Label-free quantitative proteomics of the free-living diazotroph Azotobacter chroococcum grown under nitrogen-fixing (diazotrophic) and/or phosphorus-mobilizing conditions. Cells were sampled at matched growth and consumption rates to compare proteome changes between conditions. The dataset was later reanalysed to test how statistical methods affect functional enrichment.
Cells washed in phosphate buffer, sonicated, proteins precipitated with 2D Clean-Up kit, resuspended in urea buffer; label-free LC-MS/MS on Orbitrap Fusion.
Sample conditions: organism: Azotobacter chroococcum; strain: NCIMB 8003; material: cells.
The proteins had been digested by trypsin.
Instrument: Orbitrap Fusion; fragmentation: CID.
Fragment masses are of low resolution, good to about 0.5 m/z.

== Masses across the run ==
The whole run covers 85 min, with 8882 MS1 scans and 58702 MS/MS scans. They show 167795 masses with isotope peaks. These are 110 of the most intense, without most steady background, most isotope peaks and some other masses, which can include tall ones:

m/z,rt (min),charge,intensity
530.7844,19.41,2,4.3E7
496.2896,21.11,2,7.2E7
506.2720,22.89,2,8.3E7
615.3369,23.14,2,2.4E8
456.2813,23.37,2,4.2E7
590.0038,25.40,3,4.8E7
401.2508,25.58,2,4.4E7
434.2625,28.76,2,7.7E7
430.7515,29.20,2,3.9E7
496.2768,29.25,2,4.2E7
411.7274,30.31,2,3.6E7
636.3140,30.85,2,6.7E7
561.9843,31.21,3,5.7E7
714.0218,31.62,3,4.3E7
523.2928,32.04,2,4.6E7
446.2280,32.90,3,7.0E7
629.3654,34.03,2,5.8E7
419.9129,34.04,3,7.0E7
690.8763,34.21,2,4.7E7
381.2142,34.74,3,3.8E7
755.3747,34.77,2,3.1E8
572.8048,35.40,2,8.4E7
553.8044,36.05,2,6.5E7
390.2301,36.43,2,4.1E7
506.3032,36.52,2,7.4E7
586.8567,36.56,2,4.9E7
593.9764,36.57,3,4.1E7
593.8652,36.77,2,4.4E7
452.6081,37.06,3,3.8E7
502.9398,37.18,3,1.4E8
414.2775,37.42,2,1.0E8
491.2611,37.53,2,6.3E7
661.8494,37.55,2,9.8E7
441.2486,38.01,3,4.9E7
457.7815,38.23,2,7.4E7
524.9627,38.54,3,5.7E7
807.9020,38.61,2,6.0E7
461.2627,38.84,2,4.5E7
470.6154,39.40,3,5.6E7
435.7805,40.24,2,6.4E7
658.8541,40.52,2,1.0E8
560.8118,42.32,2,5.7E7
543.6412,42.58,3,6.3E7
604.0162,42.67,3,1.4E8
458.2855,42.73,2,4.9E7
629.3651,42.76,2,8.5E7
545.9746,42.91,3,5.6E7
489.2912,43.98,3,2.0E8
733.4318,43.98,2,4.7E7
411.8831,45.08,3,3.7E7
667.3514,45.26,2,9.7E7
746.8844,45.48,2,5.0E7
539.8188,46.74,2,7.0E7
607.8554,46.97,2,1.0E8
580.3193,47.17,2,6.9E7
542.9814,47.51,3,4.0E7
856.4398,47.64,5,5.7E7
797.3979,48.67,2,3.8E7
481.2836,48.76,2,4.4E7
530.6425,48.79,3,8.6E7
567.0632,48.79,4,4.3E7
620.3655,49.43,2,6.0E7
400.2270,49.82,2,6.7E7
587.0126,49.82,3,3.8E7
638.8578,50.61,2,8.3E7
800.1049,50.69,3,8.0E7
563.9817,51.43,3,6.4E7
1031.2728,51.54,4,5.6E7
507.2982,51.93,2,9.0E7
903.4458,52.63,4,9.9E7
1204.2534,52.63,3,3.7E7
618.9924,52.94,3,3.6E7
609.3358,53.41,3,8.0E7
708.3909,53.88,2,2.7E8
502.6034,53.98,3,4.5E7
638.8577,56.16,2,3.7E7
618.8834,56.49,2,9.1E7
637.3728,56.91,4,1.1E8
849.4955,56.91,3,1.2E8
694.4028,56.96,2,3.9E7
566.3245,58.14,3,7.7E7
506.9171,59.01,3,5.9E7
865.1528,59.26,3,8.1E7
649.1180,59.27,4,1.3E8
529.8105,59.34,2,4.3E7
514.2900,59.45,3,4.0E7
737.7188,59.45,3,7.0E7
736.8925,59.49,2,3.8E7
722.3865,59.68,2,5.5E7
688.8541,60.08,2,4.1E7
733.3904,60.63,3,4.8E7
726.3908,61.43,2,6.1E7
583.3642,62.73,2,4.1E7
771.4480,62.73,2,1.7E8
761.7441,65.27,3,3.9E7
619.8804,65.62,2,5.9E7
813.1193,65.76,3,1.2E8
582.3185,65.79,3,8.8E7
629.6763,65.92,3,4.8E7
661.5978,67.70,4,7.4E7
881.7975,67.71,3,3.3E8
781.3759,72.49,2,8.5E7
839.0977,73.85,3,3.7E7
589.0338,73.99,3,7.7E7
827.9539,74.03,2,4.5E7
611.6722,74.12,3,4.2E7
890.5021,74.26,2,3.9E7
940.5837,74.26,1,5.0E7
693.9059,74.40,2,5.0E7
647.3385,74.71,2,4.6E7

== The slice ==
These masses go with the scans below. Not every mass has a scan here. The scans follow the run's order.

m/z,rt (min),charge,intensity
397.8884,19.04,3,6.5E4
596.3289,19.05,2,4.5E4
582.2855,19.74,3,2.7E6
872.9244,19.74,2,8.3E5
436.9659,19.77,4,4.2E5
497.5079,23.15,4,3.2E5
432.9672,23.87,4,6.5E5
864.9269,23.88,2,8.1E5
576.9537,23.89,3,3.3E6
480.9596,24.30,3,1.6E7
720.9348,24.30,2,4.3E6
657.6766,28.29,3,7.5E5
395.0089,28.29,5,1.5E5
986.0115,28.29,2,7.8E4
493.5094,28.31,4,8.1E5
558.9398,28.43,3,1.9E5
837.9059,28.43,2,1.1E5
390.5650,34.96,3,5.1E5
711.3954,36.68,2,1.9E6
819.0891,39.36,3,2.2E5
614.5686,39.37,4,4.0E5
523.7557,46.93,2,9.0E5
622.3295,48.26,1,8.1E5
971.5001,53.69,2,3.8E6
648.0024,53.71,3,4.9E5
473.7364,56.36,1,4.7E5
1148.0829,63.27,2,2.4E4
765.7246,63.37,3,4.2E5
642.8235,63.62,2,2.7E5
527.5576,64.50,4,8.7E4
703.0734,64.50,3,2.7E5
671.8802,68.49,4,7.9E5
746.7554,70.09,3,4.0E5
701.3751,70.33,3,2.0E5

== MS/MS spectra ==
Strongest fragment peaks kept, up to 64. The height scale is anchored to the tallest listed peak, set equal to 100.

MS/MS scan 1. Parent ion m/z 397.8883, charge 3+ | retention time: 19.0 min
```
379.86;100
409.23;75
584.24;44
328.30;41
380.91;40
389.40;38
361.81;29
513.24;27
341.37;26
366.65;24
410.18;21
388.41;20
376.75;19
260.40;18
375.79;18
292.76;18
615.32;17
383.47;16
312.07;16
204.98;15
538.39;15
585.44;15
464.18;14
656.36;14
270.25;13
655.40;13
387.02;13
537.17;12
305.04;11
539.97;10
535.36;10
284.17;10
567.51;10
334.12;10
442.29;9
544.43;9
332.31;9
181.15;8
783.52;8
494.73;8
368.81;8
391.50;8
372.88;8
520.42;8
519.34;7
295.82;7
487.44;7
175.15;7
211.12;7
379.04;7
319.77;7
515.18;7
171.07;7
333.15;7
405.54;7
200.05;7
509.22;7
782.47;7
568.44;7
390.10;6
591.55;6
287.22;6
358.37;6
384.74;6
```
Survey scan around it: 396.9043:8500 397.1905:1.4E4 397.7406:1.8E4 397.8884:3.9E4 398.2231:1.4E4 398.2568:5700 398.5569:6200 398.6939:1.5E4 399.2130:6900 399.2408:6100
Peak annotations: 175.15 (y1) | 270.25 (b2) | 292.76 (b6^2+) | 312.07 (y2) | 328.30 (b7^2+) | 375.79 (y7^2+) | 409.23 (y3) | 410.18 (y3 isotope) | 442.29 (b4) | 513.24 (b5) | 519.34 (y4-18) | 537.17 (y4) | 584.24 (b6) | 655.40 (b7) | 783.52 (b8)
Top hit: RLGDAAAQPHR (confidence 99%)

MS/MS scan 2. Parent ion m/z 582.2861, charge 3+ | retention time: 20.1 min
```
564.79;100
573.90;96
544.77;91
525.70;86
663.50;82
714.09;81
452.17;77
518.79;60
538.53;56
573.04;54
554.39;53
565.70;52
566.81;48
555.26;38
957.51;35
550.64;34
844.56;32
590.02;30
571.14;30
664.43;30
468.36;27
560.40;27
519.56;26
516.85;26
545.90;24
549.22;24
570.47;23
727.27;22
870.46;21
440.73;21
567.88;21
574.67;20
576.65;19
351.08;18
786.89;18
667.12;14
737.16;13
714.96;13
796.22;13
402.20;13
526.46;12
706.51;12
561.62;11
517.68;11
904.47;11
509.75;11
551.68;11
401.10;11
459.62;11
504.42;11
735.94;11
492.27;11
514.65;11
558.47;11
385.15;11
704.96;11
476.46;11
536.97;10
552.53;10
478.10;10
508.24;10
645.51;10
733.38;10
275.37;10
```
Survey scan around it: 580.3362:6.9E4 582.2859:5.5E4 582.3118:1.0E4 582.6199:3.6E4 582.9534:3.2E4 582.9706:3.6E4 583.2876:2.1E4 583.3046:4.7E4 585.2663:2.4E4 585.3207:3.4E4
Peak annotations: 275.37 (y2) | 402.20 (b5-18) | 518.79 (y8^2+) | 549.22 (b6-18) | 554.39 (y9^2+) | 590.02 (y10^2+) | 663.50 (y11^2+) | 714.09 (y12^2+) | 735.94 (b14^2+) | 844.56 (y15^2+)
Top hit: GGGM[+15.9949]TFAARPQNHEQK (confidence 99%)

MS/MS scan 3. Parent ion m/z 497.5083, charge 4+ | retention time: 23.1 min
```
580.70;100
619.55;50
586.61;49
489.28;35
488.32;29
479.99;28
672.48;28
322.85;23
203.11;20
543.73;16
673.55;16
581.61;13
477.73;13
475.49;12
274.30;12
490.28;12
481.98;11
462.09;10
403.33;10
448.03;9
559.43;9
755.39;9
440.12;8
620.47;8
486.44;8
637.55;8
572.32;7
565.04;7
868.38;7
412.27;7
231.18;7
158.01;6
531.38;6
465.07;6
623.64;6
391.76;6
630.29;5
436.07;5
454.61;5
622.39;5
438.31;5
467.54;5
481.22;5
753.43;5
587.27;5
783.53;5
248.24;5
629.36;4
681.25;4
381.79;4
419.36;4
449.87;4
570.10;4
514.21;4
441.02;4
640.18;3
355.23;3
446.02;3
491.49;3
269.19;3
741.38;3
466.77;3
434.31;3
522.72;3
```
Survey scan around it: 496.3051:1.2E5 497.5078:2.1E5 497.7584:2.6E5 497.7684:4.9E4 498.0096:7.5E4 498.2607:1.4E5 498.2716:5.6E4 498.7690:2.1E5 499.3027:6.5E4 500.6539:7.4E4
Peak annotations: 203.11 (a2) | 231.18 (b2) | 274.30 (y2) | 403.33 (y3) | 488.32 (b4-18) | 531.38 (y4) | 543.73 (b9^2+ or y13^3+) | 580.70 (y9^2+) | 586.61 (y14^3+) | 619.55 (y15^3+) | 637.55 (y10^2+) | 672.48 (b11^2+) | 741.38 (y12^2+) | 755.39 (y6-18)
Top hit: MVQM[+15.9949]HANTREEIKEVR (confidence 80%); M[+15.9949]VQMHANTREEIKEVR (confidence 15%)

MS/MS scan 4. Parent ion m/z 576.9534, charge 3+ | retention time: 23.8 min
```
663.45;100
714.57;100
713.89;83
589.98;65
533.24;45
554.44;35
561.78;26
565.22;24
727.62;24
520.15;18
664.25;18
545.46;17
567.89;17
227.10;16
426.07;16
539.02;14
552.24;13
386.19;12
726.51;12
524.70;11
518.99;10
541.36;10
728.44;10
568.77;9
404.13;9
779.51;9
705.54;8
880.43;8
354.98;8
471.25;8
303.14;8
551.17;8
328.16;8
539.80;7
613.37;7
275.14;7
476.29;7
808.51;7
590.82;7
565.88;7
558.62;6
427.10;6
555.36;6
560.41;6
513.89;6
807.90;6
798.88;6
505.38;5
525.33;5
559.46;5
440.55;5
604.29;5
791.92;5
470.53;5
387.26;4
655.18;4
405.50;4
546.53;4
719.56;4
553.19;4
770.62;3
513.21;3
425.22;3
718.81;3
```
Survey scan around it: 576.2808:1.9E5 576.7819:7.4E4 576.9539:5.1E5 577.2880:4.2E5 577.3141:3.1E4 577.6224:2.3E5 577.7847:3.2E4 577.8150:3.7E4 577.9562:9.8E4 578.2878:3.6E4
Relative to scan 2, the neutral mass is about 16.00 Da lighter. Recurring here: scan 2's y2, y8^2+, y9^2+, y10^2+ and y12^2+.
Peak annotations: 275.14 (y2) | 303.14 (b4) | 328.16 (y5^2+) | 386.19 (y3-18 or b5-18) | 404.13 (y3 or b5) | 425.22 (b9^2+) | 518.99 (y8^2+) | 520.15 (y13^3+) | 533.24 (b6-18 or y14-18^3+) | 539.02 (y14^3+) | 541.36 (y4) | 545.46 (y9-18^2+) | 551.17 (b6) | 554.44 (y9^2+) | 589.98 (y10^2+) | 604.29 (b7-18) | 663.45 (y11^2+ or b13^2+) | 713.89 (y12^2+) | 779.51 (y13^2+) | 791.92 (b15^2+) | 807.90 (y14^2+) | 880.43 (y7)
Top hit: GGGMTFAARPQNHEQK (confidence 99%)

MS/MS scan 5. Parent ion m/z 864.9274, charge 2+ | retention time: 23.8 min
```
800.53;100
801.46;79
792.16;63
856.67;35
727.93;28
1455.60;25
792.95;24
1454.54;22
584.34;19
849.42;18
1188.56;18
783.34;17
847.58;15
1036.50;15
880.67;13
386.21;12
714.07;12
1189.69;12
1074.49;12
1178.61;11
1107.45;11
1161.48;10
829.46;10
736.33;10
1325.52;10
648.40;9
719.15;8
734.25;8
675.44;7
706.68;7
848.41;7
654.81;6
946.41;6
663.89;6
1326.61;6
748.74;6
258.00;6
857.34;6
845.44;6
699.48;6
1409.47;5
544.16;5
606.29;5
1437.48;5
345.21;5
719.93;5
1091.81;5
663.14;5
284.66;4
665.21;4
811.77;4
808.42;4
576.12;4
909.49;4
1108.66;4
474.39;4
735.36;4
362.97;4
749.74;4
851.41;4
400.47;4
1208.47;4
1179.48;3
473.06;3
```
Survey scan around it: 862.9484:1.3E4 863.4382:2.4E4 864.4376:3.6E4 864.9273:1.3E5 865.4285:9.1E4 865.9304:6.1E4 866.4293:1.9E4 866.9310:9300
Peak annotations: 386.21 (y3-18 or b5-18) | 665.21 (a8) | 714.07 (y12^2+) | 727.93 (b14^2+) | 783.34 (y6) | 792.16 (b15^2+) | 849.42 (b9) | 946.41 (b10) | 1036.50 (y8) | 1074.49 (b11) | 1107.45 (y9) | 1161.48 (y10-17) | 1178.61 (y10) | 1179.48 (y10 isotope) | 1188.56 (b12) | 1189.69 (b12 isotope) | 1325.52 (b13 or y11) | 1454.54 (b14) | 1455.60 (b14 isotope)
Top hit: GGGMTFAARPQNHEQK (confidence 99%)

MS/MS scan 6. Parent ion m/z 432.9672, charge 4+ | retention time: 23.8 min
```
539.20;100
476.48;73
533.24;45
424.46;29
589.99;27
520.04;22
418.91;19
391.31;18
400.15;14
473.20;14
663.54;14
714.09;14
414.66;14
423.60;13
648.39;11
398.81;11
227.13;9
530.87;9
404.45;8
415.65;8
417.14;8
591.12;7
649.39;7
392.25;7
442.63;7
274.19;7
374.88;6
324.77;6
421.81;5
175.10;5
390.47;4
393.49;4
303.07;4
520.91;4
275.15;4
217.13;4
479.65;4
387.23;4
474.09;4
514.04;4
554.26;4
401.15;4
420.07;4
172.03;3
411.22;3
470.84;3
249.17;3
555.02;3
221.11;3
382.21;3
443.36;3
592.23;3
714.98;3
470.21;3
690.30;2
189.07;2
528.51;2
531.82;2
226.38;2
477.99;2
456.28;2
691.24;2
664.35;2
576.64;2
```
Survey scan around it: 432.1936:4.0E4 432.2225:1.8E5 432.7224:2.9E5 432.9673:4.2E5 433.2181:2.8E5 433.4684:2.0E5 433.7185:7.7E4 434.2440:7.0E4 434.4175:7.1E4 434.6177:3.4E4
The same neutral mass as scan 4, in a different charge state and at about the same time. Shared peaks include that scan's b4, y10^2+, y12^2+, y13^3+ and y14^3+.
Peak annotations: 172.03 (b3) | 303.07 (b4) | 404.45 (y3 or b5) | 476.48 (y12^3+) | 520.04 (y13^3+) | 533.24 (b6-18 or y14-18^3+) | 539.20 (y14^3+) | 589.99 (y10^2+) | 663.54 (y11^2+ or b13^2+) | 714.09 (y12^2+)
Top hit: GGGMTFAARPQNHEQK (confidence 99%)

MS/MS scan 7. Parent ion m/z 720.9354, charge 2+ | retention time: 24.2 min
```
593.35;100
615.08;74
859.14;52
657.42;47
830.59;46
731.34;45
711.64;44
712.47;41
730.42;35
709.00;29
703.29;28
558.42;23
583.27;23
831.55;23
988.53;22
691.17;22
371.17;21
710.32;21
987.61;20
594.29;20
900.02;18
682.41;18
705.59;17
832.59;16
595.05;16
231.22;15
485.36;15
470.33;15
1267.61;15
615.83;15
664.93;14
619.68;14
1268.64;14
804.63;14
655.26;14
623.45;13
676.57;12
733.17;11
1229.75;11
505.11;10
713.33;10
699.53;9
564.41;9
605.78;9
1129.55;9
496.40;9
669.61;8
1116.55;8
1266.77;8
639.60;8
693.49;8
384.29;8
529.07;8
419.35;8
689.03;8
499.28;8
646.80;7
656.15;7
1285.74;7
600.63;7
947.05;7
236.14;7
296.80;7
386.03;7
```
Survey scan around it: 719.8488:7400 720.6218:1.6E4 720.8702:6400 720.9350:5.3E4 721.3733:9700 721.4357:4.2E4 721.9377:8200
Peak annotations: 496.40 (y4) | 558.42 (y10^2+) | 583.27 (b6) | 593.35 (y5) | 594.29 (y5 isotope) | 615.08 (y11^2+) | 693.49 (b7-18) | 730.42 (y6) | 830.59 (b8-18) | 831.55 (b8-18 isotope) | 987.61 (y8) | 1129.55 (b11) | 1266.77 (b12)
Top hit: VILGAEKHPLAHR (confidence 99%)

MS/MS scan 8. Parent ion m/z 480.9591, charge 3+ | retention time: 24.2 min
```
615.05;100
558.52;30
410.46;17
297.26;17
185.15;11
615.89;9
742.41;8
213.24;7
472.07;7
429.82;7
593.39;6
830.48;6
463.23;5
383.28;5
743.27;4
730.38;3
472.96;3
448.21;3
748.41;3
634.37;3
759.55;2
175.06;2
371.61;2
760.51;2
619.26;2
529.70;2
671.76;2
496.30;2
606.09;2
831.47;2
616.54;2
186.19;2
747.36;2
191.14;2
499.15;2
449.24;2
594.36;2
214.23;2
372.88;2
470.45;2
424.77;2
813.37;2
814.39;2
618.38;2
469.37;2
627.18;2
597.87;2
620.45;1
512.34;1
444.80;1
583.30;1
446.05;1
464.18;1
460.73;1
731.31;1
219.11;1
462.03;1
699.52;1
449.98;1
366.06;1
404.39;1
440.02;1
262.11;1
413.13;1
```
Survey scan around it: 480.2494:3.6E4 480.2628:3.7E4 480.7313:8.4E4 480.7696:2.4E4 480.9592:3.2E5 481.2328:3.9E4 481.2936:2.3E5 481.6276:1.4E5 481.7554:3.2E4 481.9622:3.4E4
The same neutral mass as scan 7, at another charge and at about the same time. Recurring here: scan 7's y4, y5, y6, y10^2+ and y11^2+.
Peak annotations: 175.06 (y1) | 185.15 (a2) | 213.24 (b2) | 297.26 (y5^2+) | 410.46 (y11^3+) | 429.82 (y7^2+) | 496.30 (y4) | 558.52 (y10^2+) | 593.39 (y5) | 594.36 (y5 isotope) | 615.05 (y11^2+) | 730.38 (y6) | 731.31 (y6 isotope) | 830.48 (b8-18) | 831.47 (b8-18 isotope)
Top hit: VILGAEKHPLAHR (confidence 99%)

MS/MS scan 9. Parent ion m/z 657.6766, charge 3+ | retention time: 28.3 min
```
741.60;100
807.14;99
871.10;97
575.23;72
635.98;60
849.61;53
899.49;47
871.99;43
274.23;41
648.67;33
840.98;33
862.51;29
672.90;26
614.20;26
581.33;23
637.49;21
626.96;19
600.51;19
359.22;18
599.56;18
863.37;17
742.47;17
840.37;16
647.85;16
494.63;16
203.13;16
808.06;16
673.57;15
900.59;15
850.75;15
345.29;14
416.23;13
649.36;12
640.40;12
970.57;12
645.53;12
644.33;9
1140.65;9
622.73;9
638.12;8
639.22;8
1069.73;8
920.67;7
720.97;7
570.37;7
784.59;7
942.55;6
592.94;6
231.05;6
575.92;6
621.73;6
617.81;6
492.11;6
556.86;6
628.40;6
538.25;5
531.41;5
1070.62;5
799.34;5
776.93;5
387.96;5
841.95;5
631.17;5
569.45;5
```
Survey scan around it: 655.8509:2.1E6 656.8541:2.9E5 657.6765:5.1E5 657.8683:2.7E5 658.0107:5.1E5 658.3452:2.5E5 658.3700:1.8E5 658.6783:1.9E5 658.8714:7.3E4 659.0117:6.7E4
Peak annotations: 203.13 (a2) | 231.05 (b2) | 274.23 (y2) | 359.22 (b3) | 494.63 (y12^3+) | 531.41 (y4) | 581.33 (y14^3+) | 614.20 (y15^3+) | 628.40 (y10-18^2+) | 637.49 (y10^2+) | 644.33 (y5) | 672.90 (y11^2+) | 720.97 (b12^2+) | 741.60 (y12^2+) | 807.14 (y13^2+) | 840.37 (b14-18^2+) | 849.61 (b14^2+) | 871.10 (y14^2+) | 920.67 (y15^2+) | 1069.73 (b9) | 1070.62 (b9 isotope)
Top hit: MVQMHANTREEIKEVR (confidence 99%)

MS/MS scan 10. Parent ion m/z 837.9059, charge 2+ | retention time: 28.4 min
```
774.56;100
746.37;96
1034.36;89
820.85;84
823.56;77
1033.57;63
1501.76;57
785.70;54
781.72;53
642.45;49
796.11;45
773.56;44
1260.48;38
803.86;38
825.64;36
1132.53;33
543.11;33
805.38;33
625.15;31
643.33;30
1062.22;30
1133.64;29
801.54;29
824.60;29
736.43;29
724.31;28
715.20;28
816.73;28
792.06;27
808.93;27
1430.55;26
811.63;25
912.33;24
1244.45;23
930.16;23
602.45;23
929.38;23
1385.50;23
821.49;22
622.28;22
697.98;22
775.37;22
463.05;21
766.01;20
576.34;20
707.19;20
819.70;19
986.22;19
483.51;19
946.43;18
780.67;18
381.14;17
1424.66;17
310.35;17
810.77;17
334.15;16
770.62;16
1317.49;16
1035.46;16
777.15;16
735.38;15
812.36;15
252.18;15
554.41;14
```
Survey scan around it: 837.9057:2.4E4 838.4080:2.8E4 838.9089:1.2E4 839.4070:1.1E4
Peak annotations: 252.18 (b2) | 543.11 (b4) | 602.45 (y5) | 625.15 (b5-17) | 642.45 (b5) | 746.37 (y7) | 912.33 (b8-17) | 929.38 (b8) | 946.43 (y9) | 986.22 (b9) | 1033.57 (y10) | 1132.53 (y11) | 1133.64 (y11 isotope) | 1260.48 (y12)
Top hit: NHYQVSEAGSVQEAR (confidence 99%)

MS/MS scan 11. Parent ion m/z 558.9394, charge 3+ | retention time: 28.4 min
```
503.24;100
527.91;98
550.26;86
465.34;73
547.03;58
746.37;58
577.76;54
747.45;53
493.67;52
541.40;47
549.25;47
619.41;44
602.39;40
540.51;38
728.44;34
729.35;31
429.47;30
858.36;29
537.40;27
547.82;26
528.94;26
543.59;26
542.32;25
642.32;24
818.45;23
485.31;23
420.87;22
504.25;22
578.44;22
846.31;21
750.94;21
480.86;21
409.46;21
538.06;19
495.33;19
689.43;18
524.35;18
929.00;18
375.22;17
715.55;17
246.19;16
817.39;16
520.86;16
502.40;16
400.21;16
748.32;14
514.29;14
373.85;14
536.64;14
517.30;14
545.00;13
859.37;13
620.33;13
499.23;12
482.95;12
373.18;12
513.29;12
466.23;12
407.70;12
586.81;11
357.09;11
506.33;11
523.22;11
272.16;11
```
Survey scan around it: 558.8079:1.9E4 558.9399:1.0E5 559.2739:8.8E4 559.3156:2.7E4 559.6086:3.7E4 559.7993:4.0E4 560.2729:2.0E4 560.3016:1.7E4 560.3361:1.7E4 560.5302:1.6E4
The same neutral mass as scan 10, in a different charge state and at about the same time. The peaks in common include scan 10's b5, y5 and y7.
Peak annotations: 246.19 (y2) | 272.16 (b4^2+) | 373.85 (y7^2+) | 375.22 (y3) | 409.46 (y8^2+) | 420.87 (b7-18^2+) | 429.47 (b7^2+) | 465.34 (b8^2+) | 493.67 (b9^2+) | 503.24 (y4) | 504.25 (y4 isotope) | 517.30 (y10^2+) | 537.40 (b10^2+) | 577.76 (b11-18^2+) | 586.81 (b11^2+) | 602.39 (y5) | 642.32 (b5) | 689.43 (y6) | 715.55 (b13^2+) | 746.37 (y7) | 750.94 (b14^2+) | 817.39 (y8) | 858.36 (b7) | 859.37 (b7 isotope)
Top hit: NHYQVSEAGSVQEAR (confidence 99%)

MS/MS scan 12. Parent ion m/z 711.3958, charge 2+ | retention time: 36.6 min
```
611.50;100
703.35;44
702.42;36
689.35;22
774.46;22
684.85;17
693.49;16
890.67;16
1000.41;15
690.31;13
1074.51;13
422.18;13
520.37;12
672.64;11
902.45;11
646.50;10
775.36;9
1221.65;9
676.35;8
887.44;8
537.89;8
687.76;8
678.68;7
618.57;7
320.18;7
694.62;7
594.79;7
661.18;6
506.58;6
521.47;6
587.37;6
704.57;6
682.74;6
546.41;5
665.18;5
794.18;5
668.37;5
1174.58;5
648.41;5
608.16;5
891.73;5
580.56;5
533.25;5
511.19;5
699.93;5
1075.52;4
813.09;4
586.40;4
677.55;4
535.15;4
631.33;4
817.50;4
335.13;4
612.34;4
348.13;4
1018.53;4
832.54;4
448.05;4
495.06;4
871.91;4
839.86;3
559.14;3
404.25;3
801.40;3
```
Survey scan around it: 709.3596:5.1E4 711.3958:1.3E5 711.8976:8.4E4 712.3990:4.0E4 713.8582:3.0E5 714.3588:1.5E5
Peak annotations: 320.18 (a3) | 335.13 (y3) | 348.13 (b3) | 404.25 (y4-18) | 422.18 (y4) | 520.37 (b5) | 537.89 (y11^2+) | 611.50 (y12^2+) | 631.33 (b6-17) | 648.41 (b6) | 702.42 (precursor-18^2+) | 703.35 (y7) | 774.46 (y8) | 775.36 (y8 isotope) | 887.44 (b9) | 902.45 (y9) | 1000.41 (b10) | 1074.51 (y11) | 1075.52 (y11 isotope) | 1174.58 (b12) | 1221.65 (y12)
Top hit: TVFGDKAPAISSTK (confidence 99%)

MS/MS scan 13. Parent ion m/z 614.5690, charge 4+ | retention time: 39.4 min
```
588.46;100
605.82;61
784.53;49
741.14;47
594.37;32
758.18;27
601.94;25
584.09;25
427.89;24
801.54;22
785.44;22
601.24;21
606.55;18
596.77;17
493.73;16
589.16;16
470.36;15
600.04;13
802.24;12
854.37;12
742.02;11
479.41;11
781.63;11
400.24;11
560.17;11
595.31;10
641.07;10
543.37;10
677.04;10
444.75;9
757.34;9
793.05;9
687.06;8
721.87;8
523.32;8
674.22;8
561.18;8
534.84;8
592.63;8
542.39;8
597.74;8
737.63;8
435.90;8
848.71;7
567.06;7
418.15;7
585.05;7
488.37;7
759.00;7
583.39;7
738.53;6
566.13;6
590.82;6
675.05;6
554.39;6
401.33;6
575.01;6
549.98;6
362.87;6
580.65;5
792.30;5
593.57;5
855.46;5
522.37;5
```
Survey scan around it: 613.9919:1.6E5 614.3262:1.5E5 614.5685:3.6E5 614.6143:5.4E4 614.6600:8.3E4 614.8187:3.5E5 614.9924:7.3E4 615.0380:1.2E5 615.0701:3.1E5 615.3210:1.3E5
Peak annotations: 427.89 (y7^2+) | 444.75 (b9^2+) | 554.39 (b6-18) | 594.37 (y5) | 595.31 (y5 isotope) | 677.04 (y11^2+) | 741.14 (y13^2+) | 757.34 (y6) | 784.53 (y14^2+) | 801.54 (b16^2+) | 854.37 (y7) | 855.46 (y7 isotope)
Top hit: EGKGSLSTQSGALKEQPYGFNTR (confidence 90%)

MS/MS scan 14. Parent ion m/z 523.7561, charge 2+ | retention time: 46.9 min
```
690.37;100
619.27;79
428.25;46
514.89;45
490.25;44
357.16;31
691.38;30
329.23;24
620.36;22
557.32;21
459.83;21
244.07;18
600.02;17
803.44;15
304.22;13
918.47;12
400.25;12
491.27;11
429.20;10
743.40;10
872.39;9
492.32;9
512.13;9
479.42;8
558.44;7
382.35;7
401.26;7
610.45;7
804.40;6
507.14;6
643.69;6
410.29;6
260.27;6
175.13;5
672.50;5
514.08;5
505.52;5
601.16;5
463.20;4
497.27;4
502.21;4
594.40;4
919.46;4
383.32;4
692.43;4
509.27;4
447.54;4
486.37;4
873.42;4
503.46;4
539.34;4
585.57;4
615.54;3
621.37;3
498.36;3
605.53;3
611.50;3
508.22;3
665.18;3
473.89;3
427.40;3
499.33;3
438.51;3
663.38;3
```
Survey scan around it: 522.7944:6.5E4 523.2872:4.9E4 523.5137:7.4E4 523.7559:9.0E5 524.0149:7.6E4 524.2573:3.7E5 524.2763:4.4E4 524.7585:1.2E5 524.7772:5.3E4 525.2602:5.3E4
Peak annotations: 175.13 (y1) | 244.07 (b3) | 304.22 (y2) | 329.23 (a4) | 357.16 (b4) | 400.25 (a5) | 410.29 (b5-18) | 428.25 (b5) | 429.20 (b5 isotope) | 459.83 (y7^2+) | 490.25 (y3) | 491.27 (y3 isotope) | 514.89 (precursor-18^2+) | 539.34 (b6-18) | 557.32 (b6) | 558.44 (b6 isotope) | 619.27 (y4) | 620.36 (y4 isotope) | 690.37 (y5) | 691.38 (y5 isotope) | 743.40 (b7) | 803.44 (y6) | 804.40 (y6 isotope) | 872.39 (b8) | 873.42 (b8 isotope) | 918.47 (y7) | 919.46 (y7 isotope)
Top hit: GADLAEWER (confidence 99%)

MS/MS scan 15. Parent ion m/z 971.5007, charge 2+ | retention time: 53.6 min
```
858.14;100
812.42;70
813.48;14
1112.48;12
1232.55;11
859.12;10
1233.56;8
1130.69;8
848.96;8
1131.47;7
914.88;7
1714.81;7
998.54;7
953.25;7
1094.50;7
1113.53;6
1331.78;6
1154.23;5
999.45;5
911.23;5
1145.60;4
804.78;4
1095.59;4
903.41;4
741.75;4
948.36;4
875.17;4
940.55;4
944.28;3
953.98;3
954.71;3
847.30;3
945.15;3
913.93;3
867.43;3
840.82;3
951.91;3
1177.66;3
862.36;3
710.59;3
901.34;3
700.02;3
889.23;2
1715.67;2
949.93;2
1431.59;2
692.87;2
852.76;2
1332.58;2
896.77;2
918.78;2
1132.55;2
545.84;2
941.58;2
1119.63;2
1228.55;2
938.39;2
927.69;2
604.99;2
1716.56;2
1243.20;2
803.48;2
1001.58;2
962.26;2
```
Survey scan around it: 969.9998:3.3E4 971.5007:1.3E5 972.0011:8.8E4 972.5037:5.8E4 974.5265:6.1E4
Peak annotations: 710.59 (b7) | 812.42 (y7) | 813.48 (y7 isotope) | 858.14 (y16^2+) | 998.54 (y9) | 999.45 (y9 isotope) | 1112.48 (b11-18) | 1130.69 (b11) | 1145.60 (y10) | 1232.55 (y11) | 1233.56 (y11 isotope) | 1331.78 (y12) | 1332.58 (y12 isotope) | 1714.81 (y16) | 1715.67 (y16 isotope)
Top hit: VQPGTQVSFSVPGEEQPR (confidence 90%)

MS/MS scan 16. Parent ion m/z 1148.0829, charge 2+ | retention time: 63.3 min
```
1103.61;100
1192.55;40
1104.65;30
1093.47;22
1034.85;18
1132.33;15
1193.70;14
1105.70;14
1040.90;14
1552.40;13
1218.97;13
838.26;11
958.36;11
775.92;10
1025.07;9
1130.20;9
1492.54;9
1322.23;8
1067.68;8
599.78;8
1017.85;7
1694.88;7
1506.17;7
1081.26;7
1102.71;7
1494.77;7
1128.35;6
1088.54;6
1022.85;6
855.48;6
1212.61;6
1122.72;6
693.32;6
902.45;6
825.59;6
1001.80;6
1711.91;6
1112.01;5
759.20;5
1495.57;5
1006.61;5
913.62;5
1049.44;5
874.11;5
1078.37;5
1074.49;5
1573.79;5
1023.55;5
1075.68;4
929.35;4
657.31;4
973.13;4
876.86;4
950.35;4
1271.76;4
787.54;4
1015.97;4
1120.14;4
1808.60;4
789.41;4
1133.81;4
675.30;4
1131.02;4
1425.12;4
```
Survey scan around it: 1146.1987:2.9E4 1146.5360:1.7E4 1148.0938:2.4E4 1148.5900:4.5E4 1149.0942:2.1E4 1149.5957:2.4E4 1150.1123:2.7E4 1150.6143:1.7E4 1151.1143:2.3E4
Peak annotations: 1006.61 (y9) | 1040.90 (y19^2+) | 1093.47 (b10) | 1103.61 (y10) | 1104.65 (y10 isotope) | 1192.55 (b11) | 1193.70 (b11 isotope)
Top hit: VDSHLYSGYAVPPNYDSLIGK (confidence 90%)

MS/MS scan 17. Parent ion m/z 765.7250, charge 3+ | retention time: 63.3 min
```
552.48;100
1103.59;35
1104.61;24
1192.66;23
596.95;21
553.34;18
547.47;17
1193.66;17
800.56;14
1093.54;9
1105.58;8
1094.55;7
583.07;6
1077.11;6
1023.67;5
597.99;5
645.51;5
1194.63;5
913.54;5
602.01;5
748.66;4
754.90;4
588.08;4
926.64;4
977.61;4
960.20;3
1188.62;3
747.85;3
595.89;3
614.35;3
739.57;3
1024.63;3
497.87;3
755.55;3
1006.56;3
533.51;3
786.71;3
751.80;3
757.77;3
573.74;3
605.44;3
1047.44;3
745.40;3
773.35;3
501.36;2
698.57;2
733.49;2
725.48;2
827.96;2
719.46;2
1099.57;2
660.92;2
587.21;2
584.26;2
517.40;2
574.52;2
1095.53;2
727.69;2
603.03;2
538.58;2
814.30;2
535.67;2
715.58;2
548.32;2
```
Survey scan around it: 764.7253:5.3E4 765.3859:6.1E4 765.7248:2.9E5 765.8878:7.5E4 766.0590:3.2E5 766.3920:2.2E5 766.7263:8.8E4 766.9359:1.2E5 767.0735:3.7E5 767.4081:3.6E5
The same neutral mass as scan 16, in a different charge state and at about the same time. The peaks in common include scan 16's b10, b11, y9 and y10.
Peak annotations: 517.40 (y5) | 547.47 (b10^2+) | 552.48 (y10^2+ or b5) | 596.95 (b11^2+) | 1006.56 (y9) | 1093.54 (b10) | 1094.55 (b10 isotope) | 1103.59 (y10) | 1104.61 (y10 isotope) | 1192.66 (b11) | 1193.66 (b11 isotope)
Top hit: VDSHLYSGYAVPPNYDSLIGK (confidence 90%)

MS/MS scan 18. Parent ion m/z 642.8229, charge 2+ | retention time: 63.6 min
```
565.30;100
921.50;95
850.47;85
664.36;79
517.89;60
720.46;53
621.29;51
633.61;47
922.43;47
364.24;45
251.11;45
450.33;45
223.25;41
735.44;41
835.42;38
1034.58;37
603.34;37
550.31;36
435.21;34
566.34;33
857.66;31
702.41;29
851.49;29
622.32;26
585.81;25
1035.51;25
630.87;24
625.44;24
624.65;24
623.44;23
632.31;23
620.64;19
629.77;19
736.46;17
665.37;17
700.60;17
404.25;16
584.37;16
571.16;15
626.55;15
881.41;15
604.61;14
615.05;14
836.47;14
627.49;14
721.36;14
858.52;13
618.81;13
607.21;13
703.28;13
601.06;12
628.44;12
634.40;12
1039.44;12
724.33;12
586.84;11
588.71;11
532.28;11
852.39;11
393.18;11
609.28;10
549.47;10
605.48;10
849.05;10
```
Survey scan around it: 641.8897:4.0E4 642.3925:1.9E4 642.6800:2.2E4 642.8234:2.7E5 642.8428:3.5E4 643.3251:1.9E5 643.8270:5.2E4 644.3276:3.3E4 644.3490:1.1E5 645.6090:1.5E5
Peak annotations: 223.25 (a2) | 251.11 (b2) | 364.24 (b3) | 393.18 (y3) | 435.21 (b4) | 450.33 (y4) | 517.89 (y10^2+) | 532.28 (b5-18) | 550.31 (b5) | 565.30 (y5) | 566.34 (y5 isotope) | 603.34 (b6-18) | 621.29 (b6) | 622.32 (b6 isotope) | 633.61 (precursor-18^2+) | 664.36 (y6) | 665.37 (y6 isotope) | 702.41 (b7-18) | 703.28 (b7-18 isotope) | 720.46 (b7) | 721.36 (b7 isotope) | 735.44 (y7) | 736.46 (y7 isotope) | 835.42 (b8) | 836.47 (b8 isotope) | 850.47 (y8) | 851.49 (y8 isotope) | 921.50 (y9) | 922.43 (y9 isotope) | 1034.58 (y10) | 1035.51 (y10 isotope) | 1039.44 (b10)
Top hit: SYLADAVDGFAR (confidence 99%)

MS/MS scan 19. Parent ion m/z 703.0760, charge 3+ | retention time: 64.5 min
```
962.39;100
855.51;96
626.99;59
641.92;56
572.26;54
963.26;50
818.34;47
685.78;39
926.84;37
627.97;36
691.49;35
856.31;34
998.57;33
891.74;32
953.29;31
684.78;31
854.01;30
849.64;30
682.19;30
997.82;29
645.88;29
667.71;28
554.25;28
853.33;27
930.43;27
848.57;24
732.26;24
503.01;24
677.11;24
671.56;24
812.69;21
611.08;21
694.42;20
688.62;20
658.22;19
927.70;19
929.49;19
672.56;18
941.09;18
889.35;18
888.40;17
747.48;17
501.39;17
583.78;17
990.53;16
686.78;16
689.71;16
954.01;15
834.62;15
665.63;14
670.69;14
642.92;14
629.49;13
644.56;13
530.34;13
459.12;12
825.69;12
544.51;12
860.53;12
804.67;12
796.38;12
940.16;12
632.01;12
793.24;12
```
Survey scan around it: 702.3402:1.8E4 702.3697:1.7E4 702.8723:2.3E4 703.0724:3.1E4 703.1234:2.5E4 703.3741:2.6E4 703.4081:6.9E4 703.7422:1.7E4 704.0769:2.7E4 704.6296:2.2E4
Peak annotations: 501.39 (y4) | 503.01 (y9^2+) | 641.92 (y17^3+) | 671.56 (y6) | 682.19 (y12^2+) | 747.48 (b14^2+) | 834.62 (y7) | 853.33 (y15^2+) | 855.51 (b8-18) | 860.53 (b16^2+) | 891.74 (y8) | 926.84 (y16^2+) | 962.39 (y17^2+) | 997.82 (y18^2+)
Top hit: IAAFNEVKDDLGYGLLLKK (confidence 95%)

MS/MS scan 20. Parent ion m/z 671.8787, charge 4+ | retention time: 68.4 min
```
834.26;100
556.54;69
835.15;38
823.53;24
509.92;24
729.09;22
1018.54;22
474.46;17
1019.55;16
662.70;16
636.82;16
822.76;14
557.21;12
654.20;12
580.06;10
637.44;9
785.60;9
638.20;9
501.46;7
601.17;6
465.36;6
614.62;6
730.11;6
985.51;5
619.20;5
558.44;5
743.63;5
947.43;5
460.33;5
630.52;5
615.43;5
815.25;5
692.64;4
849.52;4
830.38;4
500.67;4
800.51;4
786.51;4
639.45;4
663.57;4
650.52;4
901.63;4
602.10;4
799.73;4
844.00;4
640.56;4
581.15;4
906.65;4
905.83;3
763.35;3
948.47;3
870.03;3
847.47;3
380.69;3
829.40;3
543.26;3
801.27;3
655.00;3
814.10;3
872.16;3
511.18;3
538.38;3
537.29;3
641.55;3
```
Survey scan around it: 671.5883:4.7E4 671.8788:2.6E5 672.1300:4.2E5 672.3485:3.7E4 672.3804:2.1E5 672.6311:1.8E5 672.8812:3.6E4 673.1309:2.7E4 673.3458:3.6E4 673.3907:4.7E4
Peak annotations: 474.46 (b9^2+) | 501.46 (y5) | 509.92 (b10^2+) | 556.54 (y16^3+) | 580.06 (y17^3+) | 630.52 (y6) | 636.82 (y12^2+) | 729.09 (y14^2+) | 785.60 (y15^2+) | 834.26 (y16^2+) | 947.43 (b9) | 948.47 (b9 isotope) | 1018.54 (b10) | 1019.55 (b10 isotope)
Top hit: AFADKLTEAAPLIAAQESAREALVAK (confidence 90%)

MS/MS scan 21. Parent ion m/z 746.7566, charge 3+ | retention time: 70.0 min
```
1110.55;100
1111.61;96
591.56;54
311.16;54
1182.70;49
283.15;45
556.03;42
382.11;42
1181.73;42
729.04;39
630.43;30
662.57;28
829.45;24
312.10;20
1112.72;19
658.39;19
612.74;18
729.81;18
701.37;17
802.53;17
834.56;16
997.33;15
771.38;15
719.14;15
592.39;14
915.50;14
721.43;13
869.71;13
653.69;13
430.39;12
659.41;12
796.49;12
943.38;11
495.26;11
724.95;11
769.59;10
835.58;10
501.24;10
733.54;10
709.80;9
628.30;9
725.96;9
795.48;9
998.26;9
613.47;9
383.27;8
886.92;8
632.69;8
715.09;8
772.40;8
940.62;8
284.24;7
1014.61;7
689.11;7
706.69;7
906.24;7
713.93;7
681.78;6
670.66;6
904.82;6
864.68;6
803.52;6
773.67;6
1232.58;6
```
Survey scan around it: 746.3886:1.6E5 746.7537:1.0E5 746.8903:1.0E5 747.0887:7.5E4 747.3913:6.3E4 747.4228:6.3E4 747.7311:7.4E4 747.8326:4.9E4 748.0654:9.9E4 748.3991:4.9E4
Peak annotations: 430.39 (y4) | 501.24 (y5) | 612.74 (b12^2+) | 630.43 (y6) | 662.57 (b13^2+) | 701.37 (y7) | 713.93 (y14^2+) | 719.14 (b14^2+) | 769.59 (b15^2+) | 795.48 (b8-17) | 802.53 (y8) | 803.52 (y8 isotope) | 869.71 (b17^2+) | 915.50 (y9) | 940.62 (b19^2+) | 997.33 (b20^2+) | 1014.61 (y10)
Top hit: QRLQAGASPESVVLTAEAALAR (confidence 99%)

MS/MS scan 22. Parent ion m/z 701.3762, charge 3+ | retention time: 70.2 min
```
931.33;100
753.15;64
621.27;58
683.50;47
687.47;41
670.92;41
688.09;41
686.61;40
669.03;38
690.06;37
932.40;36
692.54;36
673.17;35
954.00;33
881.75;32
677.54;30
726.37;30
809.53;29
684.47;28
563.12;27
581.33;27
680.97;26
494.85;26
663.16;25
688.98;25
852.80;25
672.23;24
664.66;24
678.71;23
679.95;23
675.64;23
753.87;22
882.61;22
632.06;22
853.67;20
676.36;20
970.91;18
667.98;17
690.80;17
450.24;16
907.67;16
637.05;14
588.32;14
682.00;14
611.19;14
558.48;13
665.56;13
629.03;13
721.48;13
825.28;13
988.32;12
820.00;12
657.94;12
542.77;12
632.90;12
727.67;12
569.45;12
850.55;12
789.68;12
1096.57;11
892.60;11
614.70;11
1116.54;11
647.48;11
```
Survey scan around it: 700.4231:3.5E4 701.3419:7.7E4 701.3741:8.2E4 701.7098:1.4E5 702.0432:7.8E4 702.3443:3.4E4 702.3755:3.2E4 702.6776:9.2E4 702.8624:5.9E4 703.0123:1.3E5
Peak annotations: 581.33 (b6-17) | 621.27 (y16^3+) | 726.37 (y6) | 753.15 (y12^2+) | 809.53 (y13^2+) | 825.28 (y7) | 881.75 (y15^2+) | 931.33 (y16^2+)
Top hit: QIVGSLLQC[+57.0215]DYVGFHIPR (confidence 99%)

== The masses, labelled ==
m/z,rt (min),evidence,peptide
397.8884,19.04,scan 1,RLGDAAAQPHR
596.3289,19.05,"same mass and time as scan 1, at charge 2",RLGDAAAQPHR
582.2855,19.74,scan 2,GGGM[+15.9949]TFAARPQNHEQK
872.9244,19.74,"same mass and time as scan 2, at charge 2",GGGM[+15.9949]TFAARPQNHEQK
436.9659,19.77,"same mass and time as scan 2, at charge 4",GGGM[+15.9949]TFAARPQNHEQK
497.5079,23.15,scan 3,MVQM[+15.9949]HANTREEIKEVR (site uncertain)
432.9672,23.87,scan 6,GGGMTFAARPQNHEQK
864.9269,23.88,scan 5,GGGMTFAARPQNHEQK
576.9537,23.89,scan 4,GGGMTFAARPQNHEQK
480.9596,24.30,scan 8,VILGAEKHPLAHR
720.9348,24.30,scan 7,VILGAEKHPLAHR
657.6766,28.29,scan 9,MVQMHANTREEIKEVR
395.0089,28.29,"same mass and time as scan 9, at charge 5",MVQMHANTREEIKEVR
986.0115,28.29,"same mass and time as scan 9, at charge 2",MVQMHANTREEIKEVR
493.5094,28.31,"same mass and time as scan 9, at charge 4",MVQMHANTREEIKEVR
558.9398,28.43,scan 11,NHYQVSEAGSVQEAR
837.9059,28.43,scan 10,NHYQVSEAGSVQEAR
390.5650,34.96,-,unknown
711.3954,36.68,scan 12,TVFGDKAPAISSTK
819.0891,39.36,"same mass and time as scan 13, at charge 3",EGKGSLSTQSGALKEQPYGFNTR
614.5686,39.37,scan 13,EGKGSLSTQSGALKEQPYGFNTR
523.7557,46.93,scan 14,GADLAEWER
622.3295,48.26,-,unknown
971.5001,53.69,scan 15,VQPGTQVSFSVPGEEQPR
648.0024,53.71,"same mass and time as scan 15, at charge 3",VQPGTQVSFSVPGEEQPR
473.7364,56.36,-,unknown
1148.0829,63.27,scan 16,VDSHLYSGYAVPPNYDSLIGK
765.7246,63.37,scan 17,VDSHLYSGYAVPPNYDSLIGK
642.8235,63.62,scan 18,SYLADAVDGFAR
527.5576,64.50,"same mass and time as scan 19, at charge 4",IAAFNEVKDDLGYGLLLKK
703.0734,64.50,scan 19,IAAFNEVKDDLGYGLLLKK
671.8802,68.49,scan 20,AFADKLTEAAPLIAAQESAREALVAK
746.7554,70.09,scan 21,QRLQAGASPESVVLTAEAALAR
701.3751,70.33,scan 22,QIVGSLLQC[+57.0215]DYVGFHIPR